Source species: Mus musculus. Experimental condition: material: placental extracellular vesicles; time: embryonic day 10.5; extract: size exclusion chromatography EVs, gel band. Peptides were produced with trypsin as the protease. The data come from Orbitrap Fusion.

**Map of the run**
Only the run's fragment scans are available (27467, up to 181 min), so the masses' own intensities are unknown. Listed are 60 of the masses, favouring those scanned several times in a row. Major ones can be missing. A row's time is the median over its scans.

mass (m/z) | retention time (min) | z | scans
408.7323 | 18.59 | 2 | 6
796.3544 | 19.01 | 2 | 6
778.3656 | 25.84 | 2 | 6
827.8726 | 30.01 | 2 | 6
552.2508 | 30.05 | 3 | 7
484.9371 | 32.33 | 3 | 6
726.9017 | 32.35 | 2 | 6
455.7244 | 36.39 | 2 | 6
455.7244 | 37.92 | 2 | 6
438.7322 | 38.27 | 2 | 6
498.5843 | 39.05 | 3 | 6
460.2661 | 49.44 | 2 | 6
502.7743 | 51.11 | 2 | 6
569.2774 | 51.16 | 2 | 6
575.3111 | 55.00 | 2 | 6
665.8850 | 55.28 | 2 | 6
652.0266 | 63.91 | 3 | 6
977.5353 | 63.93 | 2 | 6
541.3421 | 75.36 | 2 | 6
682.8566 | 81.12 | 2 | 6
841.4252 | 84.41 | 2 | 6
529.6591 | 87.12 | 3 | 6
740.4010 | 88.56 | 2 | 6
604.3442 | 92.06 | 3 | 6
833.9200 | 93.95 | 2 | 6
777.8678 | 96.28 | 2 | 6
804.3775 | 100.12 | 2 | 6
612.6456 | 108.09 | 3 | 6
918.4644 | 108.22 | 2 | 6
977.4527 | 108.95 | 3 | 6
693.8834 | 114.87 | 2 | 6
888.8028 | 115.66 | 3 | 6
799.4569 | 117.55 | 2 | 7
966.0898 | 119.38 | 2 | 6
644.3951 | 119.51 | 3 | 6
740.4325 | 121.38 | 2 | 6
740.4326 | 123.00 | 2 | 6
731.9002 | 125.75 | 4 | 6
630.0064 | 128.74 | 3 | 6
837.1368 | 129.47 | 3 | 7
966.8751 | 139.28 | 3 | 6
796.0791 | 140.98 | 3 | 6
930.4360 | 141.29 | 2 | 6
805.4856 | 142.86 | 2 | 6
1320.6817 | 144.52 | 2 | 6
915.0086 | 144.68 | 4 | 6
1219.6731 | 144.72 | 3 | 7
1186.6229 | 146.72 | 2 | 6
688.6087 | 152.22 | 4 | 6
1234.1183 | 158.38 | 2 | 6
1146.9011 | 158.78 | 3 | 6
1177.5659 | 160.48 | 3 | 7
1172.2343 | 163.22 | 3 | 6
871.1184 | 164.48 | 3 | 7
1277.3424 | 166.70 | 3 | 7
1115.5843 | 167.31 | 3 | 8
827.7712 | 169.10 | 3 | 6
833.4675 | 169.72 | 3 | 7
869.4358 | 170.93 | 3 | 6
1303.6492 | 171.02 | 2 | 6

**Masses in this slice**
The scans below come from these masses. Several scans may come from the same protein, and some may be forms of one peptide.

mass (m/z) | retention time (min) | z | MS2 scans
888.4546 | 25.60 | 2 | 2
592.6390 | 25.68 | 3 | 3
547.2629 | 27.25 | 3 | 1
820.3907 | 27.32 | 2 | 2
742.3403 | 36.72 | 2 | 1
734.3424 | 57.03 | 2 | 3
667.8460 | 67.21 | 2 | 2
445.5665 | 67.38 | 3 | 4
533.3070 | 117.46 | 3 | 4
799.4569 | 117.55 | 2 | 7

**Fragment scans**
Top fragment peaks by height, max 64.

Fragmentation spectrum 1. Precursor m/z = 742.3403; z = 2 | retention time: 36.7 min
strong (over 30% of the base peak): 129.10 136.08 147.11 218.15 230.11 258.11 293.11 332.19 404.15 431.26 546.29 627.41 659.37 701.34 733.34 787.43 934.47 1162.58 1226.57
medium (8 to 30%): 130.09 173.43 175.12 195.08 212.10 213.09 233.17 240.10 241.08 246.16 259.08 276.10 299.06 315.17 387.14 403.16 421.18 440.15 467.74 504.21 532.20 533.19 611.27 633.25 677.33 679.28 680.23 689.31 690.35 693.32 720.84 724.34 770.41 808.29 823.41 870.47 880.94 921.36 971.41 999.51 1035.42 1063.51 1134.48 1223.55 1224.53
Best candidate: QEYEM(ox)QLDVNAK (99%)
Peak labels: {"129.10": "y1-H2O", "130.09": "y1-NH3", "136.08": "imm(Y)", "147.11": "y1", "218.15": "y2", "230.11": "a2", "240.10": "b2-H2O", "241.08": "b2-NH3", "258.11": "b2", "276.10": "int(M(ox)Q)", "293.11": "int(EY)", "315.17": "y3-NH3", "332.19": "y3", "403.16": "b3-H2O", "404.15": "b3-NH3", "421.18": "b3", "431.26": "y4", "440.15": "int(YEM(ox))", "467.74": "y8++", "504.21": "int(M(ox)QLD)", "532.20": "b4-H2O", "533.19": "b4-NH3", "546.29": "y5", "633.25": "b5-CH4SO", "659.37": "y6", "680.23": "b5-NH3", "733.34": "prec-H2O++", "770.41": "y7-NH3", "787.43": "y7", "808.29": "b6-NH3", "870.47": "y8-CH4SO", "921.36": "b7-NH3", "934.47": "y8", "999.51": "y9-CH4SO", "1035.42": "b8-H2O", "1063.51": "y9", "1134.48": "b9-H2O", "1162.58": "y10-CH4SO", "1226.57": "y10"}

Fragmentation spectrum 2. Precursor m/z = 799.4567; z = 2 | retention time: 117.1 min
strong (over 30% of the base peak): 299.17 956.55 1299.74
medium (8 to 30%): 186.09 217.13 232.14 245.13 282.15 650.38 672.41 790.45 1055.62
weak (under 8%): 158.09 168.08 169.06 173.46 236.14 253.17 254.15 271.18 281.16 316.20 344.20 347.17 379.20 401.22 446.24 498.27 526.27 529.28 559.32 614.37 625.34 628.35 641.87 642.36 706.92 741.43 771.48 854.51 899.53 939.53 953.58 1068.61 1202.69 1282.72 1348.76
Best candidate: QGIPFVGQVLLVDGR (99%)
Peak labels: {"158.09": "a2", "168.08": "b2-H2O", "169.06": "b2-NH3", "186.09": "b2", "217.13": "int(PF-CO)", "232.14": "y2", "245.13": "int(PF)", "271.18": "a3", "281.16": "b3-H2O", "282.15": "b3-NH3", "299.17": "b3", "344.20": "int(PFV)", "347.17": "y3", "379.20": "b4-NH3", "401.22": "int(PFVG)", "446.24": "y4", "526.27": "b5-NH3", "529.28": "int(PFVGQ)", "559.32": "y5", "614.37": "a6", "625.34": "b6-NH3", "628.35": "int(PFVGQV)", "641.87": "y12-NH3++", "642.36": "b6", "650.38": "y12++", "672.41": "y6", "706.92": "y13++", "771.48": "y7", "790.45": "prec-H2O++", "899.53": "y8", "939.53": "y9-NH3", "956.55": "y9", "1055.62": "y10", "1202.69": "y11", "1282.72": "y12-NH3", "1299.74": "y12", "1348.76": "b13-H2O"}

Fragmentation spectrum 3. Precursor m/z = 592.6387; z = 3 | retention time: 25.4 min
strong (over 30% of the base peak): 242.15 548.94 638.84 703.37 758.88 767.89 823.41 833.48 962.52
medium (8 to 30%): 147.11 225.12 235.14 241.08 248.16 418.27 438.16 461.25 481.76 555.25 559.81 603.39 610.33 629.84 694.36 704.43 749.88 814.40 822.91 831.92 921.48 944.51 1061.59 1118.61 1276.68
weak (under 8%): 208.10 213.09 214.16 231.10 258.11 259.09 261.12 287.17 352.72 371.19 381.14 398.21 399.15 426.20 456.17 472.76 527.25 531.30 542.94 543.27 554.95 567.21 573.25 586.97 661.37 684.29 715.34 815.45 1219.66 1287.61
Best candidate: IQEEGTGVEETGKGLTK (99%)
Peak labels: {"147.11": "y1", "213.09": "int(ET-H2O)", "214.16": "a2", "225.12": "b2-NH3", "231.10": "int(ET)", "241.08": "int(EE-H2O)", "242.15": "b2", "248.16": "y2", "258.11": "int(QE)", "259.09": "int(EE)", "287.17": "int(TGK)", "352.72": "y7++", "371.19": "b3", "418.27": "y4", "472.76": "y9-H2O++", "481.76": "y9++", "531.30": "y10++", "554.95": "y16+++", "559.81": "y11++", "586.97": "prec-NH3+++", "603.39": "y6", "610.33": "y12++", "629.84": "y13-H2O++", "638.84": "y13++", "694.36": "y14-H2O++", "703.37": "y14++", "704.43": "y7", "758.88": "y15-H2O++", "767.89": "y15++", "814.40": "b8", "822.91": "y16-H2O++", "823.41": "y16-NH3++", "831.92": "y16++", "833.48": "y8", "944.51": "y9-H2O", "962.52": "y9", "1061.59": "y10", "1118.61": "y11", "1219.66": "y12", "1276.68": "y13"}

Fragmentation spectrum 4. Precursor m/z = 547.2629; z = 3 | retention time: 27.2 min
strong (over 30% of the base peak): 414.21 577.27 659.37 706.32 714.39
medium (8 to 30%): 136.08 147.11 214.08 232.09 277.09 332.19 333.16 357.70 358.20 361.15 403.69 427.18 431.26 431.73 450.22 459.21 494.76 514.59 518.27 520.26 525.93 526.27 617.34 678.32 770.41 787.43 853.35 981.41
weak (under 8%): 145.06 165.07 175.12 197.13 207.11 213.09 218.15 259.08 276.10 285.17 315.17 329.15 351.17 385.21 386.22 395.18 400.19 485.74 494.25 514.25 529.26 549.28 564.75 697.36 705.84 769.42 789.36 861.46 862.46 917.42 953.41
Compared with scan 1, the neutral mass is about 156.10 Da heavier. Recurring here: scan 1's y1, y2, y3, y4, y6 and y7. Shifted by that mass: that scan's b2 to 414.21 (b3 here), b3 to 577.27 (b4 here).
Best candidate: RQEYEM(ox)QLDVNAK (99%)
Peak labels: {"136.08": "imm(Y)", "147.11": "y1", "218.15": "y2", "259.08": "int(EM(ox)-H2O)", "276.10": "int(M(ox)Q)", "277.09": "int(EM(ox))", "285.17": "b2", "315.17": "y3-NH3", "329.15": "int(DVN)", "332.19": "y3", "385.21": "y7-H2O++", "386.22": "a3", "400.19": "int(DVNA)", "414.21": "b3", "427.18": "b6++", "431.26": "y4", "525.93": "prec-CH4SO+++", "526.27": "prec-CH4SO+++ 13C", "529.26": "y5-NH3", "549.28": "a4", "577.27": "b4", "659.37": "y6", "678.32": "a5", "706.32": "b5", "769.42": "y7-H2O", "770.41": "y7-NH3", "787.43": "y7", "789.36": "b6-CH4SO", "853.35": "b6", "917.42": "b7-CH4SO", "953.41": "a7", "981.41": "b7"}
Likely interfering peptide: SGSFPVNTQR/2 at m/z 546.78, with b2 145.06, y1 175.12, b3 232.09, y4 518.27, y5 617.34, y6 714.39, y7 861.46

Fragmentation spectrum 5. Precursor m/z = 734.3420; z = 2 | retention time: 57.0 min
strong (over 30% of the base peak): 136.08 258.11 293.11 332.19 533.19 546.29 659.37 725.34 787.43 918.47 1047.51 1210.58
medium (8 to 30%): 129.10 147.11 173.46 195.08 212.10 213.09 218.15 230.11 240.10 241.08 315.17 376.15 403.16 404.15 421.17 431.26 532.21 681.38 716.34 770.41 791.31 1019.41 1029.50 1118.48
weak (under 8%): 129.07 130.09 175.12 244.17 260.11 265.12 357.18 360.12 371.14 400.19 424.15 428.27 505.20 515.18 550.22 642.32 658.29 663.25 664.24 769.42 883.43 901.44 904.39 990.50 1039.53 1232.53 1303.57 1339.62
Against scan 1, the neutral mass is about 16.00 Da lighter. Recurring here: scan 1's b3, y1, y2, y3, y4, y5, y6 and y7. Shifted by that mass: scan 1's y8 to 918.47, y9 to 1047.51, y10 to 1210.58.
Best candidate: QEYEMQLDVNAK (99%)
Peak labels: {"129.10": "y1-H2O", "130.09": "y1-NH3", "136.08": "imm(Y)", "147.11": "y1", "218.15": "y2", "230.11": "a2", "240.10": "b2-H2O", "241.08": "b2-NH3", "258.11": "b2", "260.11": "int(MQ)", "265.12": "int(EY-CO)", "293.11": "int(EY)", "315.17": "y3-NH3", "332.19": "y3", "357.18": "int(QLD)", "400.19": "int(DVNA)", "403.16": "b3-H2O", "404.15": "b3-NH3", "421.17": "b3", "424.15": "int(YEM)", "431.26": "y4", "532.21": "b4-H2O", "533.19": "b4-NH3", "546.29": "y5", "550.22": "b4", "659.37": "y6", "663.25": "b5-H2O", "664.24": "b5-NH3", "725.34": "prec-H2O++", "769.42": "y7-H2O", "770.41": "y7-NH3", "787.43": "y7", "791.31": "b6-H2O", "901.44": "y8-NH3", "904.39": "b7-H2O", "918.47": "y8", "1019.41": "b8-H2O", "1029.50": "y9-H2O", "1047.51": "y9", "1118.48": "b9-H2O", "1210.58": "y10", "1232.53": "b10-H2O", "1303.57": "b11-H2O", "1339.62": "y11"}

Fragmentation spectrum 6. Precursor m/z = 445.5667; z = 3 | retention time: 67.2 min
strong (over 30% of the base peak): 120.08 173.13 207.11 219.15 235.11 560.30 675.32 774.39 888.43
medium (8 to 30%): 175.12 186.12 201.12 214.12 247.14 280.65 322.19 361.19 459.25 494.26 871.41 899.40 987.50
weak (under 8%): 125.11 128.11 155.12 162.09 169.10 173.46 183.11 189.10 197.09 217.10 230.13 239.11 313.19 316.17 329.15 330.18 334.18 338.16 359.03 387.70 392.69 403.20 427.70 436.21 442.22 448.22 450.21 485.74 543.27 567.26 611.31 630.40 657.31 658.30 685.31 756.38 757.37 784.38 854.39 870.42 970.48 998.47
Best candidate: LSFVNVDTHFR (99%)
Peak labels: {"120.08": "imm(F)", "173.13": "a2", "175.12": "y1", "183.11": "b2-H2O", "186.12": "int(VN-CO)", "201.12": "b2", "207.11": "int(SF-CO)", "214.12": "int(VN)", "217.10": "int(SF-H2O)", "219.15": "int(FV-CO)", "230.13": "y3++", "235.11": "int(SF)", "239.11": "int(TH)", "247.14": "int(FV)", "280.65": "y4++", "313.19": "int(VNV)", "316.17": "int(SFV-H2O)", "322.19": "y2", "329.15": "int(NVD)", "330.18": "b3-H2O", "334.18": "int(SFV)", "338.16": "y5++", "361.19": "int(FVN)", "387.70": "y6++", "436.21": "y7-NH3++", "442.22": "y3-NH3", "448.22": "int(SFVN)", "459.25": "y3", "485.74": "y8-NH3++", "494.26": "y8++", "560.30": "y4", "611.31": "y10++", "657.31": "y5-H2O", "658.30": "y5-NH3", "675.32": "y5", "756.38": "y6-H2O", "774.39": "y6", "870.42": "y7-H2O", "871.41": "y7-NH3", "888.43": "y7", "970.48": "y8-NH3", "987.50": "y8"}

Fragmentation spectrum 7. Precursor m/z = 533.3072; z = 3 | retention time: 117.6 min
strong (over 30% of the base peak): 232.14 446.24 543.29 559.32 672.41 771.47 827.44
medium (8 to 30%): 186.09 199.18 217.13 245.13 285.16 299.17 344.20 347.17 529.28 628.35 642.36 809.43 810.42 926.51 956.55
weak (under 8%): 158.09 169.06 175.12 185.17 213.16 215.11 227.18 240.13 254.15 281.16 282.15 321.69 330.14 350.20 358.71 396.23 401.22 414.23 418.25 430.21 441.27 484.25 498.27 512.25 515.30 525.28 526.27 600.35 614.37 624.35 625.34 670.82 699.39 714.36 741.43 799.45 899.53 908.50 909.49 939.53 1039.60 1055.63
Same neutral mass as scan 2, at another charge and at about the same time. Shared peaks include that scan's y3, y4, y5, y6, y7, y8, y9 and y10.
Best candidate: QGIPFVGQVLLVDGR (99%)
Peak labels: {"158.09": "a2", "169.06": "b2-NH3", "175.12": "y1", "185.17": "int(VL-CO)", "186.09": "b2", "199.18": "int(LL-CO)", "213.16": "int(VL)", "215.11": "y2-NH3", "217.13": "int(PF-CO)", "227.18": "int(LL)", "232.14": "y2", "245.13": "int(PF)", "281.16": "b3-H2O", "282.15": "b3-NH3", "285.16": "int(VGQ)", "299.17": "b3", "330.14": "y3-NH3", "344.20": "int(PFV)", "347.17": "y3", "396.23": "b4", "401.22": "int(PFVG)", "441.27": "y8-H2O++", "446.24": "y4", "515.30": "a5", "525.28": "b5-H2O", "526.27": "b5-NH3", "529.28": "int(PFVGQ)", "543.29": "b5", "559.32": "y5", "614.37": "a6", "624.35": "b6-H2O", "625.34": "b6-NH3", "628.35": "int(PFVGQV)", "642.36": "b6", "672.41": "y6", "699.39": "b7", "771.47": "y7", "799.45": "prec++", "809.43": "b8-H2O", "810.42": "b8-NH3", "827.44": "b8", "899.53": "y8", "908.50": "b9-H2O", "909.49": "b9-NH3", "926.51": "b9", "939.53": "y9-NH3", "956.55": "y9", "1039.60": "b10", "1055.63": "y10"}

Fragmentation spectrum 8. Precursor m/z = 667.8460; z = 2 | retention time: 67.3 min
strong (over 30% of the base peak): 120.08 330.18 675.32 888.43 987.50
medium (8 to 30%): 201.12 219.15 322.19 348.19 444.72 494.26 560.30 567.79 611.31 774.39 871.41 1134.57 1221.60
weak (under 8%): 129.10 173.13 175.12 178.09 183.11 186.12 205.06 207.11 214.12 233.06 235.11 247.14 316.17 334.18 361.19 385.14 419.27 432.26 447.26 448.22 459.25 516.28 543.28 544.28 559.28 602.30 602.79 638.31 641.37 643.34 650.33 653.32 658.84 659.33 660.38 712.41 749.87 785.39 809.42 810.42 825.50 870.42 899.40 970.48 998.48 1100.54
The same neutral mass as scan 6, at another charge and at about the same time. Shared peaks include that scan's y3, y4, y5, y6, y7, y8, y8++ and y10++.
Best candidate: LSFVNVDTHFR (99%)
Peak labels: {"120.08": "imm(F)", "173.13": "a2", "175.12": "y1", "183.11": "b2-H2O", "186.12": "int(VN-CO)", "201.12": "b2", "207.11": "int(SF-CO)", "214.12": "int(VN)", "219.15": "int(FV-CO)", "235.11": "int(SF)", "247.14": "int(FV)", "316.17": "int(SFV-H2O)", "322.19": "y2", "330.18": "b3-H2O", "334.18": "int(SFV)", "348.19": "b3", "361.19": "int(FVN)", "419.27": "a4", "444.72": "y7++", "447.26": "b4", "448.22": "int(SFVN)", "459.25": "y3", "494.26": "y8++", "544.28": "b5-NH3", "559.28": "y9-NH3++", "560.30": "y4", "567.79": "y9++", "602.30": "y10-H2O++", "602.79": "y10-NH3++", "611.31": "y10++", "643.34": "b6-NH3", "658.84": "prec-H2O++", "659.33": "prec-NH3++", "660.38": "b6", "675.32": "y5", "774.39": "y6", "870.42": "y7-H2O", "871.41": "y7-NH3", "888.43": "y7", "970.48": "y8-NH3", "987.50": "y8", "1134.57": "y9", "1221.60": "y10"}

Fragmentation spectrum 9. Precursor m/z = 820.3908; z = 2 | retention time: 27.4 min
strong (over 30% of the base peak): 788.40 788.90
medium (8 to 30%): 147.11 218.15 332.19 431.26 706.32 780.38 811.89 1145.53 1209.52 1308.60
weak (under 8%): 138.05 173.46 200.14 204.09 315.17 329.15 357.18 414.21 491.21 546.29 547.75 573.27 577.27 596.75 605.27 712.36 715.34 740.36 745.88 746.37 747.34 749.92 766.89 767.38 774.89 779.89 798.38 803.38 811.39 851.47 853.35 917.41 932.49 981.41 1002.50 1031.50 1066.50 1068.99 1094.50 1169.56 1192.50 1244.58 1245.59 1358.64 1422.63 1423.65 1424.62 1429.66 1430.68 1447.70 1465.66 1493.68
The same neutral mass as scan 4, at another charge and at about the same time. Recurring here: that scan's b4, b5, b6, b7, y1, y2, y3 and y4.
Best candidate: RQEYEM(ox)QLDVNAK (99%)
Peak labels: {"147.11": "y1", "200.14": "y2-H2O", "218.15": "y2", "315.17": "y3-NH3", "329.15": "int(DVN)", "332.19": "y3", "357.18": "int(QLD)", "414.21": "b3", "431.26": "y4", "491.21": "b7++", "546.29": "y5", "547.75": "b8++", "577.27": "b4", "596.75": "b9-NH3++", "605.27": "b9++", "706.32": "b5", "747.34": "b12++", "788.40": "prec-CH4SO++", "788.90": "prec-CH4SO++ 13C", "811.39": "prec-H2O++", "811.89": "prec-NH3++", "853.35": "b6", "917.41": "b7-CH4SO", "981.41": "b7", "1066.50": "a8", "1094.50": "b8", "1145.53": "b9-CH4SO", "1192.50": "b9-NH3", "1209.52": "b9", "1244.58": "b10-CH4SO", "1245.59": "b10-CH4SO 13C", "1308.60": "b10", "1358.64": "b11-CH4SO", "1422.63": "b11", "1423.65": "b11 13C", "1429.66": "b12-CH4SO", "1430.68": "b12-CH4SO 13C", "1465.66": "y12-H2O", "1493.68": "b12"}

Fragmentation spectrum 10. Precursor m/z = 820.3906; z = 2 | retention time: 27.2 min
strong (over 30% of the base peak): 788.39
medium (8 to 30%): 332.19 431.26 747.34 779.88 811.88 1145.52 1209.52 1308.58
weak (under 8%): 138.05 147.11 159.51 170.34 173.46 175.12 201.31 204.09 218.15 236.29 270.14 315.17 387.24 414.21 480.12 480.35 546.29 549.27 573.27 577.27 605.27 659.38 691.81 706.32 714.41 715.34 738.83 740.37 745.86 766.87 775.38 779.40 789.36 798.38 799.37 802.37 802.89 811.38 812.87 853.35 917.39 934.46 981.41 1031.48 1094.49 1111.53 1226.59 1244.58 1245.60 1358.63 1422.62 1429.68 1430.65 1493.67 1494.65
Same neutral mass as scan 4, in a different charge state and at about the same time. Shared peaks include that scan's b5, b6, b7, y1, y2, y3, y4 and y6.
Best candidate: RQEYEM(ox)QLDVNAK (99%)
Peak labels: {"147.11": "y1", "218.15": "y2", "315.17": "y3-NH3", "332.19": "y3", "414.21": "b3", "431.26": "y4", "546.29": "y5", "549.27": "a4", "577.27": "b4", "605.27": "b9++", "659.38": "y6", "706.32": "b5", "738.83": "b12-NH3++", "747.34": "b12++", "788.39": "prec-CH4SO++", "789.36": "b6-CH4SO", "811.38": "prec-H2O++", "811.88": "prec-NH3++", "853.35": "b6", "934.46": "y8", "981.41": "b7", "1094.49": "b8", "1145.52": "b9-CH4SO", "1209.52": "b9", "1226.59": "y10", "1244.58": "b10-CH4SO", "1245.60": "b10-CH4SO 13C", "1308.58": "b10", "1358.63": "b11-CH4SO", "1422.62": "b11", "1429.68": "b12-CH4SO", "1493.67": "b12"}

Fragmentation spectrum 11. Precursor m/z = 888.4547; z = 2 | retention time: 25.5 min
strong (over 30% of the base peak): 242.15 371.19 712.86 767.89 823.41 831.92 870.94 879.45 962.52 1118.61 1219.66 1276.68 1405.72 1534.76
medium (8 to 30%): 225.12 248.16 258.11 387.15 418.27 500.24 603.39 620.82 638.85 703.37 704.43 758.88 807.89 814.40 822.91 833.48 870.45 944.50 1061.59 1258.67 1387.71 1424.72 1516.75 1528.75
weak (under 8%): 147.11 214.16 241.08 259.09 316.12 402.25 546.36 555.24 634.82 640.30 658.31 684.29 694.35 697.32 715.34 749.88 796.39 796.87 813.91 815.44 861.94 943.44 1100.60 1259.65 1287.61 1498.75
Same neutral mass as scan 3, at another charge and at about the same time. The peaks in common include that scan's y10, y11, y12, y13, y13++, y14++, y15++ and y16++.
Best candidate: IQEEGTGVEETGKGLTK (99%)
Peak labels: {"147.11": "y1", "214.16": "a2", "225.12": "b2-NH3", "241.08": "int(EE-H2O)", "242.15": "b2", "248.16": "y2", "258.11": "int(QE)", "259.09": "int(EE)", "316.12": "int(EEG)", "371.19": "b3", "387.15": "int(QEE)", "418.27": "y4", "500.24": "b4", "546.36": "y5", "603.39": "y6", "638.85": "y13++", "640.30": "b6-H2O", "658.31": "b6", "694.35": "y14-H2O++", "697.32": "b7-H2O", "703.37": "y14++", "704.43": "y7", "758.88": "y15-H2O++", "767.89": "y15++", "796.39": "b8-H2O", "814.40": "b8", "822.91": "y16-H2O++", "823.41": "y16-NH3++", "831.92": "y16++", "833.48": "y8", "879.45": "prec-H2O++", "943.44": "b9", "944.50": "y9-H2O", "962.52": "y9", "1061.59": "y10", "1100.60": "y11-H2O", "1118.61": "y11", "1219.66": "y12", "1258.67": "y13-H2O", "1259.65": "y13-NH3", "1276.68": "y13", "1387.71": "y14-H2O", "1405.72": "y14", "1516.75": "y15-H2O", "1528.75": "b15", "1534.76": "y15"}

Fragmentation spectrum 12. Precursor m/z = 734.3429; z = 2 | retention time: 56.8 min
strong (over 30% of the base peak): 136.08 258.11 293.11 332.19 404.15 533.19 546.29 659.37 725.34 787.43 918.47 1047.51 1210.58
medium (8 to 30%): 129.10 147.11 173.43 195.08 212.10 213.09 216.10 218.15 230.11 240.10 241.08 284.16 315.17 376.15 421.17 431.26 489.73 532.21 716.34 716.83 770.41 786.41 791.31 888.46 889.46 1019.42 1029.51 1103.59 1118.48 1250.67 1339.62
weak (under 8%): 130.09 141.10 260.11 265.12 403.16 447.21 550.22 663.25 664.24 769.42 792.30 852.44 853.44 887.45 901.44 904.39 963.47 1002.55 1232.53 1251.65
The same precursor as scan 5 and at about the same time. The peaks in common include that scan's y4, y5, y6, y7, y8, y9, y10 and y11.
Best candidate: QEYEMQLDVNAK (99%)
Peak labels: {"129.10": "y1-H2O", "130.09": "y1-NH3", "136.08": "imm(Y)", "147.11": "y1", "218.15": "y2", "230.11": "a2", "240.10": "b2-H2O", "241.08": "b2-NH3", "258.11": "b2", "260.11": "int(MQ)", "265.12": "int(EY-CO)", "293.11": "int(EY)", "315.17": "y3-NH3", "332.19": "y3", "403.16": "b3-H2O", "404.15": "b3-NH3", "421.17": "b3", "431.26": "y4", "532.21": "b4-H2O", "533.19": "b4-NH3", "546.29": "y5", "550.22": "b4", "659.37": "y6", "663.25": "b5-H2O", "664.24": "b5-NH3", "725.34": "prec-H2O++", "769.42": "y7-H2O", "770.41": "y7-NH3", "787.43": "y7", "791.31": "b6-H2O", "792.30": "b6-NH3", "901.44": "y8-NH3", "904.39": "b7-H2O", "918.47": "y8", "1019.42": "b8-H2O", "1029.51": "y9-H2O", "1047.51": "y9", "1118.48": "b9-H2O", "1210.58": "y10", "1232.53": "b10-H2O", "1339.62": "y11"}

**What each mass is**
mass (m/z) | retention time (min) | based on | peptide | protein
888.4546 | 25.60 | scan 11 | IQEEGTGVEETGKGLTK | A2m
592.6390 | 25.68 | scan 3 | IQEEGTGVEETGKGLTK | A2m
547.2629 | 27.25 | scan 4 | RQEYEM(ox)QLDVNAK | A2m
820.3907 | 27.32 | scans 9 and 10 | RQEYEM(ox)QLDVNAK | A2m
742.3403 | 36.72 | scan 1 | QEYEM(ox)QLDVNAK | A2m
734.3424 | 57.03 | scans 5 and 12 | QEYEMQLDVNAK | A2m
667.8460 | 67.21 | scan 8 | LSFVNVDTHFR | A2m
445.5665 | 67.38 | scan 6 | LSFVNVDTHFR | A2m
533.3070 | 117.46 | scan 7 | QGIPFVGQVLLVDGR | A2m
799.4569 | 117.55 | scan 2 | QGIPFVGQVLLVDGR | A2m

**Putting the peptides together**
- Scans 1, 2, 3, 4, 5, 6, 7, 8, 9, 10, 11 and 12: 5 peptides of Alpha-2-macroglobulin-P (A2m, Q6GQT1). These scans cover residues 319-348 and 356-381 of its 1474 residues.